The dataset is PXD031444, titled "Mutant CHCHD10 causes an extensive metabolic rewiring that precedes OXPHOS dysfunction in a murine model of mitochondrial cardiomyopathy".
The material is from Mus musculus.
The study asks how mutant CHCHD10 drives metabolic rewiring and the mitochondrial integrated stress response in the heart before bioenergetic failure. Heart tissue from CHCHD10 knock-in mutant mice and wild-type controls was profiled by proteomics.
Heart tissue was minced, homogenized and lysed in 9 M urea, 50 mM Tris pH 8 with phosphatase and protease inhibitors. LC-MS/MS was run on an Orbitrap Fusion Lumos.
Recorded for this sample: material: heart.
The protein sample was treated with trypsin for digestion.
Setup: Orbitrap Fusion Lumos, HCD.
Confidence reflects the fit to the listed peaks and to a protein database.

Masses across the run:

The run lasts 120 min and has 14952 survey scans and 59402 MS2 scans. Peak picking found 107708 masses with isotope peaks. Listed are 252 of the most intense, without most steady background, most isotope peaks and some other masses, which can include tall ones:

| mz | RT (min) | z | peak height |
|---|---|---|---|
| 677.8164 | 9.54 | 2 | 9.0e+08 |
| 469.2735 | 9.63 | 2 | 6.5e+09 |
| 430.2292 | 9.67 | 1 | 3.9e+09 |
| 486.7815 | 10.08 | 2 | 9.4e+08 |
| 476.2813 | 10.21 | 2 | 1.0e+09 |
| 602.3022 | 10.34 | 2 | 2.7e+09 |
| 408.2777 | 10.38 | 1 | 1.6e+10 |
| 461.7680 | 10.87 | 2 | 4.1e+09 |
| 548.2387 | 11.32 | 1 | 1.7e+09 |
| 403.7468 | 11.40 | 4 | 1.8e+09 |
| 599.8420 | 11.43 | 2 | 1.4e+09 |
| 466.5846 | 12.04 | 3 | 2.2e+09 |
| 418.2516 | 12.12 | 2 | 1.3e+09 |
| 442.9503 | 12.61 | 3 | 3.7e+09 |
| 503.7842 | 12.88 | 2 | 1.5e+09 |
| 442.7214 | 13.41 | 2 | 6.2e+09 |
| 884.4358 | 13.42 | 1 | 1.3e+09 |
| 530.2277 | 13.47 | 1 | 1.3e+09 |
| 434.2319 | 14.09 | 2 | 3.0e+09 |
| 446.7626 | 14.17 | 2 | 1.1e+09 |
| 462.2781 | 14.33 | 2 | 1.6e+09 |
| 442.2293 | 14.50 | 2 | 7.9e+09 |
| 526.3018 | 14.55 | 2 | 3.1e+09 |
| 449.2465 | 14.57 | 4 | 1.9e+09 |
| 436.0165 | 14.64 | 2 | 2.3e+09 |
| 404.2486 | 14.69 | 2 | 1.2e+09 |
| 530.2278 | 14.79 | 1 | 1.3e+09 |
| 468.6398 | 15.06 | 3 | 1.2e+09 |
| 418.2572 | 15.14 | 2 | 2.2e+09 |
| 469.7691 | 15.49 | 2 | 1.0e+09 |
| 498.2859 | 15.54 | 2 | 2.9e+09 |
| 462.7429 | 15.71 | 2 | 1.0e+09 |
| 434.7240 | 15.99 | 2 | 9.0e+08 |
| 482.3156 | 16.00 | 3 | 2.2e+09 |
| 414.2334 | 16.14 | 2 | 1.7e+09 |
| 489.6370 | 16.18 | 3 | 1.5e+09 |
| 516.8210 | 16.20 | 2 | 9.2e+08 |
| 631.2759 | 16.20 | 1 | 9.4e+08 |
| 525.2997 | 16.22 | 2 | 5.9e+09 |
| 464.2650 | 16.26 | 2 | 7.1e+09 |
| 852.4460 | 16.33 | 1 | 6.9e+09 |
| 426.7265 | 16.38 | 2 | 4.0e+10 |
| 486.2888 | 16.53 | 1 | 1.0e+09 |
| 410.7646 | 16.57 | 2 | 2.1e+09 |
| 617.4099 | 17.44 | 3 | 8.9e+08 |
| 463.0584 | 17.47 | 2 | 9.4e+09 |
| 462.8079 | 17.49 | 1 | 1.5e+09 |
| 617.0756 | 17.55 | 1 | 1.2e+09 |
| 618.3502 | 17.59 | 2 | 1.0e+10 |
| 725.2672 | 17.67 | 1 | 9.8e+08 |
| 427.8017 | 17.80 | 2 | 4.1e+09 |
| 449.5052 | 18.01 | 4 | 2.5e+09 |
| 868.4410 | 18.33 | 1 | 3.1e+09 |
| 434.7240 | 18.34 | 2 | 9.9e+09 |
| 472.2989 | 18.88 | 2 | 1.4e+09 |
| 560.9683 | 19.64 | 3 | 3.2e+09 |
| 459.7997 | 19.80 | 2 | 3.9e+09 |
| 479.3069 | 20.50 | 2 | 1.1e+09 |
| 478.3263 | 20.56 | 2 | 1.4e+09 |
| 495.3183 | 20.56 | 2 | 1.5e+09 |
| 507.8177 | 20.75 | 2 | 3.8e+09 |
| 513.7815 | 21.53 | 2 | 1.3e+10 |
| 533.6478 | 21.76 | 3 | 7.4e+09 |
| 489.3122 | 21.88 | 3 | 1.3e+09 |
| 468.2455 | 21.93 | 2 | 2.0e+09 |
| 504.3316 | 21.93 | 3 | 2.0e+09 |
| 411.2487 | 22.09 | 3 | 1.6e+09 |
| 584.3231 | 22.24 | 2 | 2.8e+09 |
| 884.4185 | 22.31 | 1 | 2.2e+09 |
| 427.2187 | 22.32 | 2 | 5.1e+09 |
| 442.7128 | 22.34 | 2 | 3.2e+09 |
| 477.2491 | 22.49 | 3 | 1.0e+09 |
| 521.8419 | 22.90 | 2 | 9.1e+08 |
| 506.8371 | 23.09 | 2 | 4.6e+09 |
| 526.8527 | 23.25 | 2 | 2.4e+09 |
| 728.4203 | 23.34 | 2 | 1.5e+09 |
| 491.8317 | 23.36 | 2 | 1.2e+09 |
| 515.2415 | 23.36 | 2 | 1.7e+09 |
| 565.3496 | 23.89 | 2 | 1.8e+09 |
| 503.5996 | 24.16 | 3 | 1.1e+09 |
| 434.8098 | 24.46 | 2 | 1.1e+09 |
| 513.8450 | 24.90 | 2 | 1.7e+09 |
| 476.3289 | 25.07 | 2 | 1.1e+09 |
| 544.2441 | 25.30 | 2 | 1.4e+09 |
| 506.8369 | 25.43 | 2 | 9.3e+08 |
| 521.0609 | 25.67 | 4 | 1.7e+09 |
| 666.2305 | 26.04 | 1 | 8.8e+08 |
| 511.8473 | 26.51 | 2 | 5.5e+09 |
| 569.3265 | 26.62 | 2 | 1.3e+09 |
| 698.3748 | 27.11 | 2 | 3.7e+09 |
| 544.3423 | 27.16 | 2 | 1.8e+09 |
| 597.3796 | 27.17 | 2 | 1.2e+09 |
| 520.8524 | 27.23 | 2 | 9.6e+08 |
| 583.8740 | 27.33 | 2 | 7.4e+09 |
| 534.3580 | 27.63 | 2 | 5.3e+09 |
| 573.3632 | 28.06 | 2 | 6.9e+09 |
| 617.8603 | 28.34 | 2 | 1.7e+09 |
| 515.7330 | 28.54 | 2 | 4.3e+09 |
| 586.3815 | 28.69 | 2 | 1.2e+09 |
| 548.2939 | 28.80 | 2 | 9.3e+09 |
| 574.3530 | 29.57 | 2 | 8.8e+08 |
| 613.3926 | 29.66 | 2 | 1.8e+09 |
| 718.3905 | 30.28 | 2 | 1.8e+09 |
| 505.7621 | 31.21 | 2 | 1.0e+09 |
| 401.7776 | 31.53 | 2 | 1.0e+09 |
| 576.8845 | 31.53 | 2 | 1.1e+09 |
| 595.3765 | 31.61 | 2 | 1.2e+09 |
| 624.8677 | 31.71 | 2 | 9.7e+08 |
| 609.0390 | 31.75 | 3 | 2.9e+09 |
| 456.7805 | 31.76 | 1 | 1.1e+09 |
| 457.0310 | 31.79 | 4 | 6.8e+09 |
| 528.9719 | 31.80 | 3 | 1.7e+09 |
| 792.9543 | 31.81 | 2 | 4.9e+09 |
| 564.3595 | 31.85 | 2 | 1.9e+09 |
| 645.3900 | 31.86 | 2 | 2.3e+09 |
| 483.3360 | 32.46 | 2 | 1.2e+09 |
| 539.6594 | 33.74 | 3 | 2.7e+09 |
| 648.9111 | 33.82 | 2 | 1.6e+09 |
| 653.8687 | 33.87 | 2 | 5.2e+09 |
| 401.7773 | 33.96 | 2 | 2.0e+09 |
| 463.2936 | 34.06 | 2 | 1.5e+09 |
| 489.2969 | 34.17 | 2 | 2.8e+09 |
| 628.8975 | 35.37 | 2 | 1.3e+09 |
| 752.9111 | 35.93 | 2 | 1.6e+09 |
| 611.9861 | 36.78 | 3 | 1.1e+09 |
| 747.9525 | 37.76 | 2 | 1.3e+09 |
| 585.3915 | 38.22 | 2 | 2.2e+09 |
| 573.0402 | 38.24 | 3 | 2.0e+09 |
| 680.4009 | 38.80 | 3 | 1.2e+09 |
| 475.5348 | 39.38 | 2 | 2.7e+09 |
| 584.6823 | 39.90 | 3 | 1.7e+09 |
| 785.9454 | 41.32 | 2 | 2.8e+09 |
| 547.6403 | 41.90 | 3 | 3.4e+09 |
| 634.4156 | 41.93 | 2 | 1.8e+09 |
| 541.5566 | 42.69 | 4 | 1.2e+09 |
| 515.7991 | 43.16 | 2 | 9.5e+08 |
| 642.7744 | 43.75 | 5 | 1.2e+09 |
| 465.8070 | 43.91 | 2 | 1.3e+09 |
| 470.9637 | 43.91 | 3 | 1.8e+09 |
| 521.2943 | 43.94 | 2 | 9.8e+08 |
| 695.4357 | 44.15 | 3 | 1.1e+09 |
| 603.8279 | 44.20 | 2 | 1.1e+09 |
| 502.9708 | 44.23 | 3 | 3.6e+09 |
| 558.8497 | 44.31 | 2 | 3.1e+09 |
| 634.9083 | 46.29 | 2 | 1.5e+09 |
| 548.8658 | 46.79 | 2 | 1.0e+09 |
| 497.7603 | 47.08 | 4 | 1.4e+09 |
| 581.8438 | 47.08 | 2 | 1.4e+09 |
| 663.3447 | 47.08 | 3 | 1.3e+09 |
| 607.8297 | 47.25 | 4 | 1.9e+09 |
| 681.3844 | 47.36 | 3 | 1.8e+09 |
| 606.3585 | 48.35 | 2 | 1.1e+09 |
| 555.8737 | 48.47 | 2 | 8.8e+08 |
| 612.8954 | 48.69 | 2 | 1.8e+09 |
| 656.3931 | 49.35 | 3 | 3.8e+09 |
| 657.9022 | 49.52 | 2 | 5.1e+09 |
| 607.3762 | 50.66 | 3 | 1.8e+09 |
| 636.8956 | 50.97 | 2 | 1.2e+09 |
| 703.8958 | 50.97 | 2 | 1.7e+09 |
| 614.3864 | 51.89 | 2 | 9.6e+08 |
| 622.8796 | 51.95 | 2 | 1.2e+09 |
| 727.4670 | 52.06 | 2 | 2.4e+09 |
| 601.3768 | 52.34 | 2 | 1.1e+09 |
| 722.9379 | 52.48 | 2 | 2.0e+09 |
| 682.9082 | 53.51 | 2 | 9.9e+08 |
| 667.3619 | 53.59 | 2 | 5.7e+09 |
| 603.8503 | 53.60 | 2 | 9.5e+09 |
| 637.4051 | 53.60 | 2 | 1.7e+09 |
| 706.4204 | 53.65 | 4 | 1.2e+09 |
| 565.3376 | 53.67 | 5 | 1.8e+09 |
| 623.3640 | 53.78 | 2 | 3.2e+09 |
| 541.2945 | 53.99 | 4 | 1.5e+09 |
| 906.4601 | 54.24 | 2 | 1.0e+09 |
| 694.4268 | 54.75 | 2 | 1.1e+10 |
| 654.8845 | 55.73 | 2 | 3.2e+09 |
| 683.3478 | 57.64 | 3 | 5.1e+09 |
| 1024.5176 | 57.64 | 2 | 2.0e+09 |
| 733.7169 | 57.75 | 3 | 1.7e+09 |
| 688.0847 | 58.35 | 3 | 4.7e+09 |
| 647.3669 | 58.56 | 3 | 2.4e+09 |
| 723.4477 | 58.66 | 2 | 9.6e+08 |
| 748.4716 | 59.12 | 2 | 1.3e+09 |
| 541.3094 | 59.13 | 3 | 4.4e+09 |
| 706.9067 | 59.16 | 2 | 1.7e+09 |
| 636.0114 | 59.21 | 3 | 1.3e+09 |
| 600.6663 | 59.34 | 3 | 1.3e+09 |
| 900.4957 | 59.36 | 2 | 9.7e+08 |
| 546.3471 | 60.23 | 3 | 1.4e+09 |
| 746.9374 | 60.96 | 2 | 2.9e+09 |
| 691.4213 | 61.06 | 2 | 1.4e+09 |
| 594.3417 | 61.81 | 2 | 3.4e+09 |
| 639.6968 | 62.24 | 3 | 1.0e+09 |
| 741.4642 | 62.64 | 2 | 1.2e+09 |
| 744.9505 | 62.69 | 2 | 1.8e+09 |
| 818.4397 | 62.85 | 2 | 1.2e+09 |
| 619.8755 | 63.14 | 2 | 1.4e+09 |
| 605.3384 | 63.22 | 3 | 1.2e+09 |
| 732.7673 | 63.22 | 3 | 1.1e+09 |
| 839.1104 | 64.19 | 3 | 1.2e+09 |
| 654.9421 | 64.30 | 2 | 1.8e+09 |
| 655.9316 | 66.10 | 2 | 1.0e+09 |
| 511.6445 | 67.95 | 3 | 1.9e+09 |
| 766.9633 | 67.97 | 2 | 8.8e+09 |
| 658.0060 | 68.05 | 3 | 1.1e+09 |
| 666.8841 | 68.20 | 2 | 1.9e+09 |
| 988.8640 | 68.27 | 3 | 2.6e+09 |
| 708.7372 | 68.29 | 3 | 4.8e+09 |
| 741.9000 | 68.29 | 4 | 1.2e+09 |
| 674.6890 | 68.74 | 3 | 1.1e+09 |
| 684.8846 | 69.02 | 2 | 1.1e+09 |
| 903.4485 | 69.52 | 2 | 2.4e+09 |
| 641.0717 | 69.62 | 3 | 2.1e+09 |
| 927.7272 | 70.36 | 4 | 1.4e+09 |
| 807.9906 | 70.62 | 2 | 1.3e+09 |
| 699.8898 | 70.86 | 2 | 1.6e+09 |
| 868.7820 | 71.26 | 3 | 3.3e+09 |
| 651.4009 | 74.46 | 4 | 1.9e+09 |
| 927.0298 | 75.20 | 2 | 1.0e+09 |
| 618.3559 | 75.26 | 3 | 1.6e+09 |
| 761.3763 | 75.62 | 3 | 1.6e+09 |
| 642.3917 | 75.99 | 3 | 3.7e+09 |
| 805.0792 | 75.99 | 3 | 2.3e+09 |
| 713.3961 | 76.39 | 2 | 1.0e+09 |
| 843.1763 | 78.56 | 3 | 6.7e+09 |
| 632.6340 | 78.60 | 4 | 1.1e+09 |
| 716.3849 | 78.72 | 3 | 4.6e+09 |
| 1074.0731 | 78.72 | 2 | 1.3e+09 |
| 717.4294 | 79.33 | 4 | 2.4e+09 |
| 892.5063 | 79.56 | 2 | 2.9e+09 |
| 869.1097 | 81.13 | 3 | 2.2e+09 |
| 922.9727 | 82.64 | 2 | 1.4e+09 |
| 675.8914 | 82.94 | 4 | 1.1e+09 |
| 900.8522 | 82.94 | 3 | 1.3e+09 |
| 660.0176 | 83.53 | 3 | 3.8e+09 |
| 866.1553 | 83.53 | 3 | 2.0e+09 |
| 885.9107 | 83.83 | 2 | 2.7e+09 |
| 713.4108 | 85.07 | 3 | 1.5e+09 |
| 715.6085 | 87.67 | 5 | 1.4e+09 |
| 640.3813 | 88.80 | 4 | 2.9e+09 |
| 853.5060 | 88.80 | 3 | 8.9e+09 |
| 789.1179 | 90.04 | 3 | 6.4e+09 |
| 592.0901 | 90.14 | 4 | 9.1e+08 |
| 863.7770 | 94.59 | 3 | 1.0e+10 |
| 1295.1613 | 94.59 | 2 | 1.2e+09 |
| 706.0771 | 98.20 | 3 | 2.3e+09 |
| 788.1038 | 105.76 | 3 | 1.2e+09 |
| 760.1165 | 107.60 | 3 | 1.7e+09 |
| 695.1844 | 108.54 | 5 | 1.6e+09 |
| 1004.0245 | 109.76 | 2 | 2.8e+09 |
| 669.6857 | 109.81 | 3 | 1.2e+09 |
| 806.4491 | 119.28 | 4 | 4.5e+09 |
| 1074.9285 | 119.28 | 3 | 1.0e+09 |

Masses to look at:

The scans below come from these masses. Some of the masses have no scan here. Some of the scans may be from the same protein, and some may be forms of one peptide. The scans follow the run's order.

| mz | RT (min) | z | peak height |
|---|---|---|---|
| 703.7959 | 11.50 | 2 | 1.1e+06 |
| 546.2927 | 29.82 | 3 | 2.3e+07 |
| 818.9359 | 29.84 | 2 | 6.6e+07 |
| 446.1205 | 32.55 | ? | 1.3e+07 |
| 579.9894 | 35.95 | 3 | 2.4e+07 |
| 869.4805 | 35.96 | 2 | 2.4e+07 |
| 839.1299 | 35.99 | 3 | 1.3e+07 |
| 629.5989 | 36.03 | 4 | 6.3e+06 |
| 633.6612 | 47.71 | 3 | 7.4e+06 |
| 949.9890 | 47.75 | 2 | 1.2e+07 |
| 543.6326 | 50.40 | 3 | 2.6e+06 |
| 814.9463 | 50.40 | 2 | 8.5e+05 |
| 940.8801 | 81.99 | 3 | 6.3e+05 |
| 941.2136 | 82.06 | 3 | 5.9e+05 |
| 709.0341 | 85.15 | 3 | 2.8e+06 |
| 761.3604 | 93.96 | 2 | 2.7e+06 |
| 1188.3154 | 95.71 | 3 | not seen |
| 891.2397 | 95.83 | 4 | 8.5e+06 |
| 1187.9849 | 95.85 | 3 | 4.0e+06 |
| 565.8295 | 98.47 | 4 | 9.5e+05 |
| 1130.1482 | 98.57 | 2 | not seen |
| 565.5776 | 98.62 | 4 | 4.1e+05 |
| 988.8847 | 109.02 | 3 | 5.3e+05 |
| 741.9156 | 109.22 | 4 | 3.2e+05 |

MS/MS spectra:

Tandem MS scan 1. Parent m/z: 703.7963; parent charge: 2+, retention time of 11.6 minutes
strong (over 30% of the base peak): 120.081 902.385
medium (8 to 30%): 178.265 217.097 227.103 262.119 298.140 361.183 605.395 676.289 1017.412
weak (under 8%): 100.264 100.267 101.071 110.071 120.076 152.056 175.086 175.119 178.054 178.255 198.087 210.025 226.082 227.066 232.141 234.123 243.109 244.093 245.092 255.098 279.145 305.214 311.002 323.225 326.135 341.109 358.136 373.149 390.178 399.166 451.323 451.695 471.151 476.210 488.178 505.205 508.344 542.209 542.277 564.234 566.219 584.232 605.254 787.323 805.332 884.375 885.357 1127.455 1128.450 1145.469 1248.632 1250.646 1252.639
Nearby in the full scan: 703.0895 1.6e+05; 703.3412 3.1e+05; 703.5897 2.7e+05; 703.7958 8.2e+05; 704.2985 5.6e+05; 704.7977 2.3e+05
Fragment annotation: no ion series assigned
Candidate: not identified

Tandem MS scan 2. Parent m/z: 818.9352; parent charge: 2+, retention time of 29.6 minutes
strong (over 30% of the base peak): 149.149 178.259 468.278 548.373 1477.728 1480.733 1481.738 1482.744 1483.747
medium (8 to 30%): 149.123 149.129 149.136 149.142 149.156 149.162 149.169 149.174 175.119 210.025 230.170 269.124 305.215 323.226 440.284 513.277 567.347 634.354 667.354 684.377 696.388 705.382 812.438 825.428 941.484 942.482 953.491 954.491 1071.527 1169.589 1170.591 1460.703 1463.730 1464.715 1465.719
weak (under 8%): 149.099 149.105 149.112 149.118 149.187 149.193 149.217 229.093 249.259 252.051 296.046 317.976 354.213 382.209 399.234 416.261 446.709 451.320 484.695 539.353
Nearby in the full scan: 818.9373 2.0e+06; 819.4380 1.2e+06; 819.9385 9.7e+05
Fragment annotation: 175.12 y1 | 305.22 whole tag | 399.23 y3-NH3 | 416.26 y3 | 440.28 a1 | 468.28 b1 | 513.28 y4-NH3 | 539.35 a2 | 567.35 b2 | 667.35 y6-NH3 | 684.38 y6 | 696.39 b3 | 812.44 y7 | 825.43 b4 | 941.48 y8 | 953.49 b5 | 1169.59 y10
Candidate: [TMTpro]-YVEEQPGNLQR
Certainty: 0.99
Also possible: none found
Protein: MICOS complex subunit Mic27 (Apool, Q78IK4)

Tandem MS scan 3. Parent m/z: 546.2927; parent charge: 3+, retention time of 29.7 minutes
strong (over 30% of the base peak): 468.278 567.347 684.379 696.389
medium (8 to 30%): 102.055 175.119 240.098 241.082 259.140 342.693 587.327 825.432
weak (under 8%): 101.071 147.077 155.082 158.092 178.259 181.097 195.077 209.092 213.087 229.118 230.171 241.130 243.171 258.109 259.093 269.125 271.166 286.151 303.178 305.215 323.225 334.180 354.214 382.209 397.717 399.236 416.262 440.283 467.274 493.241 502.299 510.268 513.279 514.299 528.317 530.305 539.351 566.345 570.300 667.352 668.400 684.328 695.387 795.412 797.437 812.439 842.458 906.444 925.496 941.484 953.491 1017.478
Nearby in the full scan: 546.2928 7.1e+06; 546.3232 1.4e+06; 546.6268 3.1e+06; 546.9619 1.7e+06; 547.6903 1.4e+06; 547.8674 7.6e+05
The same neutral mass as scan 2, at another charge and at about the same time. Recurring here: scan 2's b3, b4, b5, y1, y3, y6, y7 and y8.
Fragment annotation: 101.07 imm Q | 102.06 imm E | 155.08 int PG | 158.09 y1-NH3 | 175.12 y1 | 229.12 int VE | 240.10 int EQ-H2O | 241.08 int EE-H2O | 258.11 int EQ | 259.09 int EE | 269.13 int PGN | 286.15 y2-NH3 | 303.18 y2 | 305.22 whole tag | 334.18 y6-NH3++ | 342.69 y6++ | 382.21 int PGNL | 399.24 y3-NH3 | 416.26 y3 | 440.28 a1 | 468.28 b1 | 510.27 int PGNLQ | 513.28 y4-NH3 | 530.31 y4 | 539.35 a2 | 567.35 b2 | 570.30 y5-NH3 | 587.33 y5 | 667.35 y6-NH3 | 668.40 a3 | 684.38 y6 | 696.39 b3 | 795.41 y7-NH3 | 797.44 a4 | 812.44 y7 | 825.43 b4 | 925.50 a5 | 941.48 y8 | 953.49 b5
Candidate: [TMTpro]-YVEEQPGNLQR
Certainty: 0.99
Also possible: none found
Protein: MICOS complex subunit Mic27 (Apool, Q78IK4)

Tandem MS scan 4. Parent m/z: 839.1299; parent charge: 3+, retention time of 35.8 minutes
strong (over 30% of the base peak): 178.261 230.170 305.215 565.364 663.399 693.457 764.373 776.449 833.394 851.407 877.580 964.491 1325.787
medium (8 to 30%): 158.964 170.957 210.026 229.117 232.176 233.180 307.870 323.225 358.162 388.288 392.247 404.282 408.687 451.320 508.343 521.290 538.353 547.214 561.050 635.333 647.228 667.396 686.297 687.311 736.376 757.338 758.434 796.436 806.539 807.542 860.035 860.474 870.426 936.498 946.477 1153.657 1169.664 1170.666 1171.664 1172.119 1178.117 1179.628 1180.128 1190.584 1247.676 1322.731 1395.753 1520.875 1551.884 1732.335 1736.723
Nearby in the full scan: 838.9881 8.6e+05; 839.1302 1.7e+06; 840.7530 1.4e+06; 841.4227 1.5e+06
Fragment annotation: 305.22 whole tag | 392.25 b1 | 451.32 y1 | 521.29 b2 | 538.35 y2 | 635.33 b3 | 663.40 y6++ | 667.40 y3 | 736.38 a4 | 764.37 b4 | 776.45 y8++ | 796.44 y4 | 833.39 b5-H2O | 851.41 b5 | 860.47 b10++ | 936.50 a6 | 946.48 b6-H2O | 964.49 b6 | 1190.58 b8 | 1325.79 y6 | 1551.88 y8
Candidate: [TMTpro]-SENESLPEPK[TMTpro]EESK[TMTpro]
Certainty: 0.99
Also possible: none found
Protein: MICOS complex subunit Mic27 (Apool, Q78IK4)

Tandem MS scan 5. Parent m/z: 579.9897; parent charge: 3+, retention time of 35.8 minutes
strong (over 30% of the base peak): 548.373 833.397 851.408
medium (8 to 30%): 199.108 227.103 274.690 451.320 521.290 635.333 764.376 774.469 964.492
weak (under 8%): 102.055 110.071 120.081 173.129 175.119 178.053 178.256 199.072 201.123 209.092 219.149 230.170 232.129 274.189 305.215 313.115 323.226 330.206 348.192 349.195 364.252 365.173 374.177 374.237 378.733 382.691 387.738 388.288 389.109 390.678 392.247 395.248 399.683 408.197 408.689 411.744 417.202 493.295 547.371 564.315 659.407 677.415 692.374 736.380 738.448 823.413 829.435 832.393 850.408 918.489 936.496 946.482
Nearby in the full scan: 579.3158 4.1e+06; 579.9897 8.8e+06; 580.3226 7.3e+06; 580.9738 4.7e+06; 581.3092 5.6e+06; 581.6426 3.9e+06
Against scan 4, the neutral mass is about 777.42 Da lighter. The peaks in common include that scan's b1, b2, b3, b4, b5, b6 and y1. Moved by the same mass, divided by the ion's charge: that scan's y6 to 548.37 (y2 here), y6++ to 274.69 (y2++ here), y8 to 774.47 (y4 here), y8++ to 387.74 (y4++ here).
Fragment annotation: 102.06 imm E | 173.13 int SL-CO | 199.11 int PE-CO | 201.12 int SL | 209.09 int PE-H2O | 227.10 int PE | 274.69 y2++ | 305.22 whole tag | 330.21 y3-H2O++ | 364.25 a1 | 378.73 y4-H2O++ | 387.74 y4++ | 392.25 b1 | 451.32 y1 | 493.30 a2 | 521.29 b2 | 548.37 y2 | 635.33 b3 | 659.41 y3-H2O | 677.42 y3 | 736.38 a4 | 764.38 b4 | 774.47 y4 | 823.41 a5 | 833.40 b5-H2O | 851.41 b5 | 936.50 a6 | 946.48 b6-H2O | 964.49 b6
Candidate: [TMTpro]-SENESLPEPK[TMTpro]
Certainty: 0.99
Also possible: none found
Protein: MICOS complex subunit Mic27 (Apool, Q78IK4)

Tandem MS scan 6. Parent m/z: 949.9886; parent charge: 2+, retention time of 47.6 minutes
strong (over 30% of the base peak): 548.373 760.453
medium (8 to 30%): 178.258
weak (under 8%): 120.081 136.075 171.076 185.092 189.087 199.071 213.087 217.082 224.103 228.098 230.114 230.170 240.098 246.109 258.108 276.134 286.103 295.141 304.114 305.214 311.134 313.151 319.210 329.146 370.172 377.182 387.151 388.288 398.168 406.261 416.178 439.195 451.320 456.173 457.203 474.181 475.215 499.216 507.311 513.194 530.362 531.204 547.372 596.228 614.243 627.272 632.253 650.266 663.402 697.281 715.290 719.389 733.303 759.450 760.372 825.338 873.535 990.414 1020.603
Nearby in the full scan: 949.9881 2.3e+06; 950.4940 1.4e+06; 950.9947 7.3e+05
Fragment annotation: 120.08 imm F | 185.09 int PD-CO | 189.09 a2 | 199.07 b2-H2O | 213.09 int PD | 217.08 b2 | 228.10 int TSG-H2O | 230.11 int TQ | 246.11 int TSG | 276.13 int QF | 286.10 b3-H2O | 304.11 b3 | 305.21 whole tag | 377.18 int TQF | 387.15 b4-H2O | 451.32 y1 | 474.18 b5-H2O | 530.36 y2-H2O | 531.20 b6-H2O | 548.37 y2 | 632.25 b7-H2O | 650.27 b7 | 663.40 y3 | 733.30 b8-H2O | 760.45 y4 | 873.54 y5 | 1020.60 y6
Candidate: SESTSGTTQFIPDPK[TMTpro]
Certainty: 0.99
Also possible: none found
Protein: MICOS complex subunit Mic27 (Apool, Q78IK4)

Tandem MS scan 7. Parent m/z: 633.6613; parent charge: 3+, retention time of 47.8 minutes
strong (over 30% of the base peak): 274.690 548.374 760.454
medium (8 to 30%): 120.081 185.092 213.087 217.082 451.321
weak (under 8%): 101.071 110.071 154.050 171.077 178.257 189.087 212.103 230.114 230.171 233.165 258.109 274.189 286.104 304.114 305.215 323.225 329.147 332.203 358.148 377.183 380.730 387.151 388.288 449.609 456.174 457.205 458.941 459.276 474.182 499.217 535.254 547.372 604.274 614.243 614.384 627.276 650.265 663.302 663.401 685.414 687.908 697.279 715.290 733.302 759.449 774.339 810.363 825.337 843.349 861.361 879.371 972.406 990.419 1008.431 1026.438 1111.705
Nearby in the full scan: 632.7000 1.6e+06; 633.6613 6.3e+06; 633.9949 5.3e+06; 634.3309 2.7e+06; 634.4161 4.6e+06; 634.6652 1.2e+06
The same neutral mass as scan 6, at another charge and at about the same time. Shared peaks include scan 6's b2, b3, b7, y1, y2, y3 and y4.
Fragment annotation: 101.07 imm Q | 120.08 imm F | 185.09 int PD-CO | 189.09 a2 | 212.10 int TQ-H2O | 213.09 int PD | 217.08 b2 | 230.11 int TQ | 274.69 y2++ | 286.10 b3-H2O | 304.11 b3 | 305.22 whole tag | 332.20 y3++ | 377.18 int TQF | 380.73 y4++ | 387.15 b4-H2O | 451.32 y1 | 474.18 b5-H2O | 548.37 y2 | 650.27 b7 | 663.40 y3 | 733.30 b8-H2O | 760.45 y4 | 861.36 b9-H2O | 879.37 b9 | 1008.43 b10-H2O | 1026.44 b10
Candidate: SESTSGTTQFIPDPK[TMTpro]
Certainty: 0.99
Also possible: none found
Protein: MICOS complex subunit Mic27 (Apool, Q78IK4)

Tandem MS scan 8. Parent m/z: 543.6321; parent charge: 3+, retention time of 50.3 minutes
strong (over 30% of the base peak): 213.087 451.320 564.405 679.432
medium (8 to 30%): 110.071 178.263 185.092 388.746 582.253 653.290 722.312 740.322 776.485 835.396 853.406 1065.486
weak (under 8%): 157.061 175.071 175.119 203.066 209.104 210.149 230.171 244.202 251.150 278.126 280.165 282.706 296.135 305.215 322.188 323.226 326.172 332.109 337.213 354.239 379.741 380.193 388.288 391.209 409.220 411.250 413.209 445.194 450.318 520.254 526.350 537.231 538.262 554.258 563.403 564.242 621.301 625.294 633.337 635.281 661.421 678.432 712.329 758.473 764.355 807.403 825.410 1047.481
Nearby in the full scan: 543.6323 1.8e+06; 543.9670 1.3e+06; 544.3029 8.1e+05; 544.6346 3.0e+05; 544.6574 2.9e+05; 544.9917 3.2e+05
Fragment annotation: 110.07 imm H | 175.07 a2 | 185.09 int PD-CO | 203.07 b2 | 209.10 int HA | 213.09 int PD | 251.15 int IH | 278.13 int HAS-H2O | 282.71 y2++ | 296.14 int HAS | 305.22 whole tag | 322.19 int IHA | 326.17 int LPD | 332.11 b3 | 379.74 y4-H2O++ | 380.19 int EIH | 388.75 y4++ | 409.22 int IHAS | 445.19 b4 | 451.32 y1 | 554.26 a5 | 564.24 b5-H2O | 564.41 y2 | 582.25 b5 | 625.29 a6 | 635.28 b6-H2O | 653.29 b6 | 661.42 y3-H2O | 679.43 y3 | 712.33 a7 | 722.31 b7-H2O | 740.32 b7 | 758.47 y4-H2O | 776.49 y4 | 825.41 a8 | 835.40 b8-H2O | 853.41 b8 | 1047.48 b10-H2O | 1065.49 b10
Candidate: SDEIHASLPDLK[TMTpro]
Certainty: 0.99
Also possible: none found
Protein: MICOS complex subunit Mic27 (Apool, Q78IK4)

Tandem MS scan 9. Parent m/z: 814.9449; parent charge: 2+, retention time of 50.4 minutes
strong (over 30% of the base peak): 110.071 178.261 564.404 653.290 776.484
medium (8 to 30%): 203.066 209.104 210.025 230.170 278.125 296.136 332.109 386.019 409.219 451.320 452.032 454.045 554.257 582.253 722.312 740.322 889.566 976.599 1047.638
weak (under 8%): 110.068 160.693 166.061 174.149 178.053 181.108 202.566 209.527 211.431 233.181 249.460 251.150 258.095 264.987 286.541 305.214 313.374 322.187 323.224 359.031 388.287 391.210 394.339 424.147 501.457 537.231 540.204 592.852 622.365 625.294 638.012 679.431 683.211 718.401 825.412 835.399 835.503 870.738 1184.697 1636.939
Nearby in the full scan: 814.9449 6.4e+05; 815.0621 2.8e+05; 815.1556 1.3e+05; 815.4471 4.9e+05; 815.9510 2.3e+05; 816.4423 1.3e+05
Same neutral mass as scan 8, in a different charge state and at about the same time. The peaks in common include that scan's b3, b5, b6, b7, y1, y2, y3 and y4.
Fragment annotation: 110.07 imm H | 181.11 int HA-CO | 203.07 b2 | 209.10 int HA | 251.15 int IH | 278.13 int HAS-H2O | 296.14 int HAS | 305.21 whole tag | 322.19 int IHA | 332.11 b3 | 409.22 int IHAS | 451.32 y1 | 554.26 a5 | 564.40 y2 | 582.25 b5 | 592.85 y8++ | 625.29 a6 | 653.29 b6 | 679.43 y3 | 722.31 b7-H2O | 740.32 b7 | 776.48 y4 | 835.40 b8-H2O | 889.57 y5 | 976.60 y6 | 1047.64 y7 | 1184.70 y8
Candidate: SDEIHASLPDLK[TMTpro]
Certainty: 0.99
Also possible: none found
Protein: MICOS complex subunit Mic27 (Apool, Q78IK4)

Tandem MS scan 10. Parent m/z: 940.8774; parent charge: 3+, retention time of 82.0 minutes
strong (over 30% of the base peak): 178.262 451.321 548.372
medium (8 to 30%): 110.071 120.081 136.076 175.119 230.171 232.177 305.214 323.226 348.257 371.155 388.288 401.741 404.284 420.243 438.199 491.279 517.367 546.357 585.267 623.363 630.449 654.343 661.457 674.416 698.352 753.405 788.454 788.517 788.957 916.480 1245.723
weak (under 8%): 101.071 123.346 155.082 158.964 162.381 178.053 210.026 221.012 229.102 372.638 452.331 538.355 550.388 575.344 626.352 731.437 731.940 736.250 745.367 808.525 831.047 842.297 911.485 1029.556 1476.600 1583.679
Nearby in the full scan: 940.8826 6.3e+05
Fragment annotation: 101.07 imm Q | 120.08 imm F | 136.08 imm Y | 305.21 whole tag | 420.24 b1 | 438.20 int PPQD | 451.32 y1 | 491.28 b2 | 548.37 y2 | 585.27 int PPQDF | 623.36 y8++ | 626.35 a3 | 654.34 b3 | 661.46 y3 | 698.35 int PPQDFL | 731.44 b7++ | 731.94 b7++ isotope | 753.41 b4 | 788.45 b8++ | 788.96 b8++ isotope | 808.53 y4 | 916.48 b5 | 1029.56 b6 | 1245.72 y8
Candidate: [TMTpro]-DAYVYLK[TMTpro]NPPQDFLPK[TMTpro]
Certainty: 0.99
Also possible: none found
Protein: MICOS complex subunit Mic27 (Apool, Q78IK4)

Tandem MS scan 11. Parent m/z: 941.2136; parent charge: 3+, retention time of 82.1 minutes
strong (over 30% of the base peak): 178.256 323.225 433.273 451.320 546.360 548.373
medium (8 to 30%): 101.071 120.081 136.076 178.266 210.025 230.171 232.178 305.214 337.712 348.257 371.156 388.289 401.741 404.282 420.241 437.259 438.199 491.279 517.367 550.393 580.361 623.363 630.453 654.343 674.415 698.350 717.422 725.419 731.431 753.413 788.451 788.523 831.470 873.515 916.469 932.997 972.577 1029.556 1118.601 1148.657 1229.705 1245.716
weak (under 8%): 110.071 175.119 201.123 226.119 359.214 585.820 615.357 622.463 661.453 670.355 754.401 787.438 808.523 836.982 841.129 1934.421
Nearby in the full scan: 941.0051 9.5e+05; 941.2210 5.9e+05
Fragment annotation: 101.07 imm Q | 120.08 imm F | 136.08 imm Y | 305.21 whole tag | 420.24 b1 | 438.20 int PPQD | 451.32 y1 | 491.28 b2 | 548.37 y2 | 623.36 y8++ | 654.34 b3 | 661.45 y3 | 698.35 int PPQDFL | 725.42 a4 | 731.43 b7++ | 753.41 b4 | 788.45 b8++ | 808.52 y4 | 836.98 b9++ | 916.47 b5 | 1029.56 b6 | 1148.66 y7 | 1245.72 y8
Candidate: [TMTpro]-DAYVYLK[TMTpro]NPPQDFLPK[TMTpro] via the M+1 peak
Certainty: 0.99
Also possible: none found
Protein: MICOS complex subunit Mic27 (Apool, Q78IK4)

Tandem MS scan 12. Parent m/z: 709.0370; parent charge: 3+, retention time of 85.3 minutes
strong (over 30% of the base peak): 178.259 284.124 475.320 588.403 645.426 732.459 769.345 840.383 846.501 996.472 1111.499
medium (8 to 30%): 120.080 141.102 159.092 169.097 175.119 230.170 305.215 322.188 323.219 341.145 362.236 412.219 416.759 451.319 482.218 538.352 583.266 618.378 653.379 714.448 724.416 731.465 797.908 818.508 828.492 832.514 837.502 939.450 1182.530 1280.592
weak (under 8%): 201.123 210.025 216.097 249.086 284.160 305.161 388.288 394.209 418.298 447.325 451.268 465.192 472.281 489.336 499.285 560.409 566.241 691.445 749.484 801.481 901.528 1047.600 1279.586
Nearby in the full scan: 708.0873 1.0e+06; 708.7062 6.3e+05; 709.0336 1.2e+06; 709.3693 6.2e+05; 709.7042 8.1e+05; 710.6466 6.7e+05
Fragment annotation: 120.08 imm F | 141.10 int PA-CO | 159.09 imm W | 169.10 int PA | 175.12 y1 | 284.12 int PAD | 305.16 y2-NH3 | 305.22 whole tag | 322.19 y2 | 341.15 int PADG | 362.24 b1 | 447.33 a2 | 465.19 y3-NH3 | 475.32 b2 | 482.22 y3 | 560.41 a3 | 566.24 y4-NH3 | 583.27 y4 | 588.40 b3 | 645.43 b4 | 714.45 b5-H2O | 732.46 b5 | 769.35 y5 | 818.51 a6 | 828.49 b6-H2O | 840.38 y6 | 846.50 b6 | 939.45 y7 | 996.47 y8 | 1111.50 y9 | 1182.53 y10 | 1279.59 y11 | 1280.59 y11 isotope
Candidate: [TMTpro]-GLLGSNPADGVAWTC[Carbamidomethyl]FR
Certainty: 0.99
Also possible: none found
Protein: Iron-sulfur cluster assembly factor IBA57, mitochondrial (Iba57, Q8CAK1)

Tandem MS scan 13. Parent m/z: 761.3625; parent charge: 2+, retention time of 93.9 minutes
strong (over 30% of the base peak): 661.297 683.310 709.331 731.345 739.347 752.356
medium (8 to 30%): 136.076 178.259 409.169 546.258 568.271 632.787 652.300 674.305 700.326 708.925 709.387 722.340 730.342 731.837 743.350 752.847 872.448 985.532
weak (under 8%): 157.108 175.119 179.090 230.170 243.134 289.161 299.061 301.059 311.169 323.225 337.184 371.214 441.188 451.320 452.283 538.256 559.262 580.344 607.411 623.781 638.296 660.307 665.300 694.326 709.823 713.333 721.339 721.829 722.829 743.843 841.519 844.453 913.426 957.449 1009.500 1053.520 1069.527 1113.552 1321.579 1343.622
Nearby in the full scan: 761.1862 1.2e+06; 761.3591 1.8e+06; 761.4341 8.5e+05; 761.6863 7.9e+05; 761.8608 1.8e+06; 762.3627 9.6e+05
Fragment annotation: no ion series assigned
Candidate: not identified

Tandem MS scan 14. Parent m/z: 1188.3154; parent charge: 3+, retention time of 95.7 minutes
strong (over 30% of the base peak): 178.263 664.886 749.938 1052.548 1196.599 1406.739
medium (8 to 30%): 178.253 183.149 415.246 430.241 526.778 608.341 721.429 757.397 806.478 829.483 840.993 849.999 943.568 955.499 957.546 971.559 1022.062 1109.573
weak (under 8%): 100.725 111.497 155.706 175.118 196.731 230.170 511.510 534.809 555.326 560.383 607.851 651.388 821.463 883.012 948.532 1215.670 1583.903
Fragment annotation: 175.12 y1 | 415.25 b5++ | 430.24 y4 | 526.78 y11++ | 534.81 b8++ | 560.38 b2 | 608.34 b9++ | 664.89 b10++ | 721.43 b11++ | 749.94 b12++ | 757.40 y8 | 806.48 b13++ | 829.48 b5 | 840.99 b14-H2O++ | 850.00 b14++ | 943.57 a7 | 948.53 b16-H2O++ | 955.50 y10 | 957.55 b16++ | 971.56 b7 | 1022.06 b17++ | 1052.55 y11 | 1109.57 y12 | 1196.60 y13 | 1215.67 b9 | 1406.74 y15
Candidate: [TMTpro]-VRGPDAAPFLLGLSTNELPLSGPPTGAAQPSAR via the M+1 peak
Certainty: 0.99
Also possible: none found
Protein: Iron-sulfur cluster assembly factor IBA57, mitochondrial (Iba57, Q8CAK1)

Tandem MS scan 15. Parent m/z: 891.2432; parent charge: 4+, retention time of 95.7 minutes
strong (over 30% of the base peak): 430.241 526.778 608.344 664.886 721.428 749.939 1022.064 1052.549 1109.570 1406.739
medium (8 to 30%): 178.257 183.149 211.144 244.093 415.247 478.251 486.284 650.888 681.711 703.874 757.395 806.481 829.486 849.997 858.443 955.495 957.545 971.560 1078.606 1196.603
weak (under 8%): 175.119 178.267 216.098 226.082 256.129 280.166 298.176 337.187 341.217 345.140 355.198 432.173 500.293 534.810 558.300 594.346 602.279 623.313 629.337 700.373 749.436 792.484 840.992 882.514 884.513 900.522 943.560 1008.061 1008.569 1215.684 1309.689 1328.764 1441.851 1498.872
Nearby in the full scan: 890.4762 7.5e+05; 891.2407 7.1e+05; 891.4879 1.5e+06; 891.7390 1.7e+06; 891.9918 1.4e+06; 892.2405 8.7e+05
Fragment annotation: 175.12 y1 | 183.15 int LP-CO | 211.14 int LP | 216.10 int TN | 226.08 int NE-H2O | 244.09 int NE | 256.13 int PTG | 280.17 int PLS-H2O | 298.18 int PLS | 345.14 int TNE | 355.20 int PLSG | 415.25 b5++ | 430.24 y4 | 432.17 int STNE | 478.25 y10++ | 486.28 b7++ | 526.78 y11++ | 534.81 b8++ | 558.30 y5 | 608.34 b9++ | 629.34 y6 | 664.89 b10++ | 700.37 y7 | 703.87 y15++ | 721.43 b11++ | 749.94 b12++ | 757.40 y8 | 806.48 b13++ | 829.49 b5 | 840.99 b14-H2O++ | 850.00 b14++ | 858.44 y9 | 882.51 b6-H2O | 900.52 b6 | 943.56 a7 | 955.50 y10 | 957.55 b16++ | 971.56 b7 | 1022.06 b17++ | 1052.55 y11 | 1078.61 b18++ | 1109.57 y12 | 1196.60 y13 | 1215.68 b9 | 1309.69 y14 | 1328.76 b10 | 1406.74 y15 | 1441.85 b11 | 1498.87 b12
Candidate: [TMTpro]-VRGPDAAPFLLGLSTNELPLSGPPTGAAQPSAR
Certainty: 0.99
Also possible: none found
Protein: Iron-sulfur cluster assembly factor IBA57, mitochondrial (Iba57, Q8CAK1)

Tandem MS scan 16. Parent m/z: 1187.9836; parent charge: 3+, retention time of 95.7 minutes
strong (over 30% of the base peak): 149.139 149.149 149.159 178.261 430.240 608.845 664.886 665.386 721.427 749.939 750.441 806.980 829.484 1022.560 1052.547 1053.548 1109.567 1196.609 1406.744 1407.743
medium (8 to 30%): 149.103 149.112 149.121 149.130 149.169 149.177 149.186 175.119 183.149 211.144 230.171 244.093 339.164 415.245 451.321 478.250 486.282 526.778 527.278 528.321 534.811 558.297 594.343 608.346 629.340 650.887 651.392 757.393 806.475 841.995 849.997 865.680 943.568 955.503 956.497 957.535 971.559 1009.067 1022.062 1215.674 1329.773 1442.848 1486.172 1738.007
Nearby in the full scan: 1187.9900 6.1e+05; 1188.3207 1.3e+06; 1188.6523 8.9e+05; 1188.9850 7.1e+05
Same neutral mass as scan 15, in a different charge state and at about the same time. The peaks in common include that scan's y8, y10, y10++, y11, y11++, y12, y13 and y15.
Fragment annotation: 175.12 y1 | 183.15 int LP-CO | 211.14 int LP | 244.09 int NE | 339.16 int SGPP | 415.25 b5++ | 430.24 y4 | 478.25 y10++ | 486.28 b7++ | 526.78 y11++ | 527.28 y11++ isotope | 528.32 int PFLLG | 534.81 b8++ | 558.30 y5 | 608.35 b9++ | 608.85 b9++ isotope | 629.34 y6 | 664.89 b10++ | 665.39 b10++ isotope | 721.43 b11++ | 749.94 b12++ | 750.44 b12++ isotope | 757.39 y8 | 806.48 b13++ | 829.48 b5 | 850.00 b14++ | 943.57 a7 | 955.50 y10 | 957.54 b16++ | 971.56 b7 | 1022.06 b17++ | 1052.55 y11 | 1109.57 y12 | 1196.61 y13 | 1215.67 b9 | 1406.74 y15 | 1407.74 y15 isotope
Candidate: [TMTpro]-VRGPDAAPFLLGLSTNELPLSGPPTGAAQPSAR
Certainty: 0.99
Also possible: none found
Protein: Iron-sulfur cluster assembly factor IBA57, mitochondrial (Iba57, Q8CAK1)

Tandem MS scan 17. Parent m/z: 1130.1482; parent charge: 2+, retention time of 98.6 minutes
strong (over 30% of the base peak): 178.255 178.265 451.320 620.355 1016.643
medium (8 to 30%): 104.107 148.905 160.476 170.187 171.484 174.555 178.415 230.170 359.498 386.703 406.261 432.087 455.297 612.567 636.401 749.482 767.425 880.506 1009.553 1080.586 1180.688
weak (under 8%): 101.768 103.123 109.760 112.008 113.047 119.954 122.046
Fragment annotation: 406.26 b1 | 451.32 y1 | 620.36 b3 | 636.40 y3 | 749.48 y4 | 767.43 b4 | 880.51 b5 | 1009.55 b6 | 1016.64 y7 | 1080.59 b7
Candidate: [TMTpro]-TVDFLEAYPGILGQK[TMTpro]
Certainty: 0.99
Also possible: none found
Protein: Peroxisomal acyl-coenzyme A oxidase 3 (Acox3, Q9EPL9)

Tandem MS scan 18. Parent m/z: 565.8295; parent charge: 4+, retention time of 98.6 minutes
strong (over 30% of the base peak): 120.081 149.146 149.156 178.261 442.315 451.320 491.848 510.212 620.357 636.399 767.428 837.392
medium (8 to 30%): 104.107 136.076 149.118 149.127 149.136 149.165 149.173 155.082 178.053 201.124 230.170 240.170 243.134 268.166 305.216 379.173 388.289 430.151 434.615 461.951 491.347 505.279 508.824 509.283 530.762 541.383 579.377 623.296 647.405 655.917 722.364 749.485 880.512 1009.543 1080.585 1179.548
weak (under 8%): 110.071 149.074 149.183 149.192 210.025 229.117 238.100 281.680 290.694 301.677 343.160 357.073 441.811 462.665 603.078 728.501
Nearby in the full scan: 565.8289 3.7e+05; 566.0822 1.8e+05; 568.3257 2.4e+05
Fragment annotation: 120.08 imm F | 136.08 imm Y | 268.17 int PGI | 281.68 y2-NH3++ | 305.22 whole tag | 451.32 y1 | 508.82 y7++ | 579.38 y2 | 620.36 b3 | 636.40 y3 | 749.49 y4 | 767.43 b4 | 880.51 b5 | 1009.54 b6 | 1080.59 b7
Candidate: [TMTpro]-TVDFLEAYPGILGQK[TMTpro] via the M+1 peak
Certainty: 0.99
Also possible: none found
Protein: Peroxisomal acyl-coenzyme A oxidase 3 (Acox3, Q9EPL9)

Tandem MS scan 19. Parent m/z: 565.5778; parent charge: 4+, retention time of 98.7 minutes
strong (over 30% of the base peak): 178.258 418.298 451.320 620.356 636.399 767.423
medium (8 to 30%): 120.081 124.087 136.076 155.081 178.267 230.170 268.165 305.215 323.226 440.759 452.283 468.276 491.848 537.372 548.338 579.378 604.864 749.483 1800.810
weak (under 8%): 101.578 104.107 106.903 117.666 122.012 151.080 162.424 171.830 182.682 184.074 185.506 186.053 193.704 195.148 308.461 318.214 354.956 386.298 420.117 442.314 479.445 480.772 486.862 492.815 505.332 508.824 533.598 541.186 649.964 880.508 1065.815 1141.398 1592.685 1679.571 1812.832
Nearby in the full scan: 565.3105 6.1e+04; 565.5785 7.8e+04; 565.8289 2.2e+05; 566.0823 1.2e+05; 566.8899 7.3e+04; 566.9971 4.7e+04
Same neutral mass as scan 17, in a different charge state and at about the same time. Recurring here: that scan's b3, b4, b5, y1, y3 and y4.
Fragment annotation: 120.08 imm F | 136.08 imm Y | 268.17 int PGI | 305.22 whole tag | 451.32 y1 | 505.33 b2 | 508.82 y7++ | 579.38 y2 | 620.36 b3 | 636.40 y3 | 749.48 y4 | 767.42 b4 | 880.51 b5
Candidate: [TMTpro]-TVDFLEAYPGILGQK[TMTpro]
Certainty: 0.99
Also possible: none found
Protein: Peroxisomal acyl-coenzyme A oxidase 3 (Acox3, Q9EPL9)

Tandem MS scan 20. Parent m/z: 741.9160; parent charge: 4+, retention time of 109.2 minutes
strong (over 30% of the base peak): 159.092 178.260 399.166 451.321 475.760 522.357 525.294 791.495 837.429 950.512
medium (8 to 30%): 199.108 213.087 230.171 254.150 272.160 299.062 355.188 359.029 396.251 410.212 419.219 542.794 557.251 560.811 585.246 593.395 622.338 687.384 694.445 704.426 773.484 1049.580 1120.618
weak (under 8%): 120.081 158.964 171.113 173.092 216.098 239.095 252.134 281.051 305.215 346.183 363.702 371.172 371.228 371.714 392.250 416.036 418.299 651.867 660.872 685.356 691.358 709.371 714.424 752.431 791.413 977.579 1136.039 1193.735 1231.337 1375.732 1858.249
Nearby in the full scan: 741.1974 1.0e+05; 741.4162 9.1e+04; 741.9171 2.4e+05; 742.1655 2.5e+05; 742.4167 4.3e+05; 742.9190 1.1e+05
Fragment annotation: 159.09 imm W | 171.11 int VA | 173.09 int TA | 199.11 int PT | 213.09 int PD | 216.10 int SQ | 254.15 int AVT-H2O | 272.16 int AVT | 305.22 whole tag | 371.23 int VAVT | 396.25 y5++ | 399.17 int PDW | 451.32 y1 | 522.36 y2 | 585.25 int PDWW | 593.40 y3 | 622.34 b3 | 691.36 b4-H2O | 694.45 y4 | 709.37 b4 | 773.48 y5-H2O | 791.50 y5 | 837.43 b5 | 950.51 b6 | 977.58 y6 | 1049.58 b7 | 1120.62 b8 | 1375.73 y9
Candidate: [TMTpro]-TSESQLVAVTAVVPDWWPTAAK[TMTpro]
Certainty: 0.99
Also possible: none found
Protein: Iron-sulfur cluster assembly factor IBA57, mitochondrial (Iba57, Q8CAK1)

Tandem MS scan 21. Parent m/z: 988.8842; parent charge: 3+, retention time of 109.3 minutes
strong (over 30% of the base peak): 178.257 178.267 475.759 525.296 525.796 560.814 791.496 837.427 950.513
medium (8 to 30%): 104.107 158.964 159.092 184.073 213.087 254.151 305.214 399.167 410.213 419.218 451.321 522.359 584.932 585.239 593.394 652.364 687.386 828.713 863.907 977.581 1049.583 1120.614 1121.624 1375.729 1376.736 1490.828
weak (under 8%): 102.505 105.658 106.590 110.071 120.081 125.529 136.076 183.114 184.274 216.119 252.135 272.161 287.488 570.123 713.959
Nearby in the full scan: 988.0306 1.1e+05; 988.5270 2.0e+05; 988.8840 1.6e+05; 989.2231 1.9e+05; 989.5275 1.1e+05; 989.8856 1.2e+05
The same neutral mass as scan 20, in a different charge state and at about the same time. Shared peaks include scan 20's b7, b8, y1, y2, y3, y5, y6 and y9.
Fragment annotation: 159.09 imm W | 254.15 int AVT-H2O | 272.16 int AVT | 305.21 whole tag | 399.17 int PDW | 451.32 y1 | 522.36 y2 | 593.39 y3 | 791.50 y5 | 837.43 b5 | 950.51 b6 | 977.58 y6 | 1049.58 b7 | 1120.61 b8 | 1121.62 b8 isotope | 1375.73 y9 | 1376.74 y9 isotope | 1490.83 b12
Candidate: [TMTpro]-TSESQLVAVTAVVPDWWPTAAK[TMTpro]
Certainty: 0.99
Also possible: none found
Protein: Iron-sulfur cluster assembly factor IBA57, mitochondrial (Iba57, Q8CAK1)

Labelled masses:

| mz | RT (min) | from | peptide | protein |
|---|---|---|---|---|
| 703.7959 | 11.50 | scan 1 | unknown | - |
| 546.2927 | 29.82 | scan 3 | [TMTpro]-YVEEQPGNLQR | Apool |
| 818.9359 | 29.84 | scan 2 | [TMTpro]-YVEEQPGNLQR | Apool |
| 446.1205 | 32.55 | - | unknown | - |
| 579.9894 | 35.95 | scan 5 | [TMTpro]-SENESLPEPK[TMTpro] | Apool |
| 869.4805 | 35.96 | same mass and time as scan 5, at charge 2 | [TMTpro]-SENESLPEPK[TMTpro] | Apool |
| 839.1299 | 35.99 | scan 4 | [TMTpro]-SENESLPEPK[TMTpro]EESK[TMTpro] | Apool |
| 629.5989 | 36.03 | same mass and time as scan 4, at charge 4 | [TMTpro]-SENESLPEPK[TMTpro]EESK[TMTpro] | Apool |
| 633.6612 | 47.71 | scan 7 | SESTSGTTQFIPDPK[TMTpro] | Apool |
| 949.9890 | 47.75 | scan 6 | SESTSGTTQFIPDPK[TMTpro] | Apool |
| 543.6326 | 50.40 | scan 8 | SDEIHASLPDLK[TMTpro] | Apool |
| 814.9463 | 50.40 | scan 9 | SDEIHASLPDLK[TMTpro] | Apool |
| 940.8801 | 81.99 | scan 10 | [TMTpro]-DAYVYLK[TMTpro]NPPQDFLPK[TMTpro] | Apool |
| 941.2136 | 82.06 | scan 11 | [TMTpro]-DAYVYLK[TMTpro]NPPQDFLPK[TMTpro] via the M+1 peak | Apool |
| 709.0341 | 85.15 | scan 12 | [TMTpro]-GLLGSNPADGVAWTC[Carbamidomethyl]FR | Iba57 |
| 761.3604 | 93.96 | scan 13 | unknown | - |
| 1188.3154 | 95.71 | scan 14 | [TMTpro]-VRGPDAAPFLLGLSTNELPLSGPPTGAAQPSAR via the M+1 peak | Iba57 |
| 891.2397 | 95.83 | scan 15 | [TMTpro]-VRGPDAAPFLLGLSTNELPLSGPPTGAAQPSAR | Iba57 |
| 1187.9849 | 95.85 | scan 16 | [TMTpro]-VRGPDAAPFLLGLSTNELPLSGPPTGAAQPSAR | Iba57 |
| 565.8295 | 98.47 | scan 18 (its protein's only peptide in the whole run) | [TMTpro]-TVDFLEAYPGILGQK[TMTpro] via the M+1 peak | Acox3 (rests on one peptide) |
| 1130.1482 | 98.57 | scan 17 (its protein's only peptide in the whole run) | [TMTpro]-TVDFLEAYPGILGQK[TMTpro] | Acox3 (rests on one peptide) |
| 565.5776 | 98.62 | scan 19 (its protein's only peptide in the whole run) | [TMTpro]-TVDFLEAYPGILGQK[TMTpro] | Acox3 (rests on one peptide) |
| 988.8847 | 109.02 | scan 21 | [TMTpro]-TSESQLVAVTAVVPDWWPTAAK[TMTpro] | Iba57 |
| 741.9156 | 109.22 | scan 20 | [TMTpro]-TSESQLVAVTAVVPDWWPTAAK[TMTpro] | Iba57 |

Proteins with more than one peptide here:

- Scans 2, 3, 4, 5, 6, 7, 8, 9, 10 and 11: 6 peptides of MICOS complex subunit Mic27 (Apool, Q78IK4). These scans cover residues 53-63, 99-114, 187-200, 204-215 and 232-246 of its 265 residues.
- Scans 12, 14, 15, 16, 20 and 21: 3 peptides of Iron-sulfur cluster assembly factor IBA57, mitochondrial (Iba57, Q8CAK1). These scans cover residues 36-52, 61-93 and 337-358 of its 358 residues.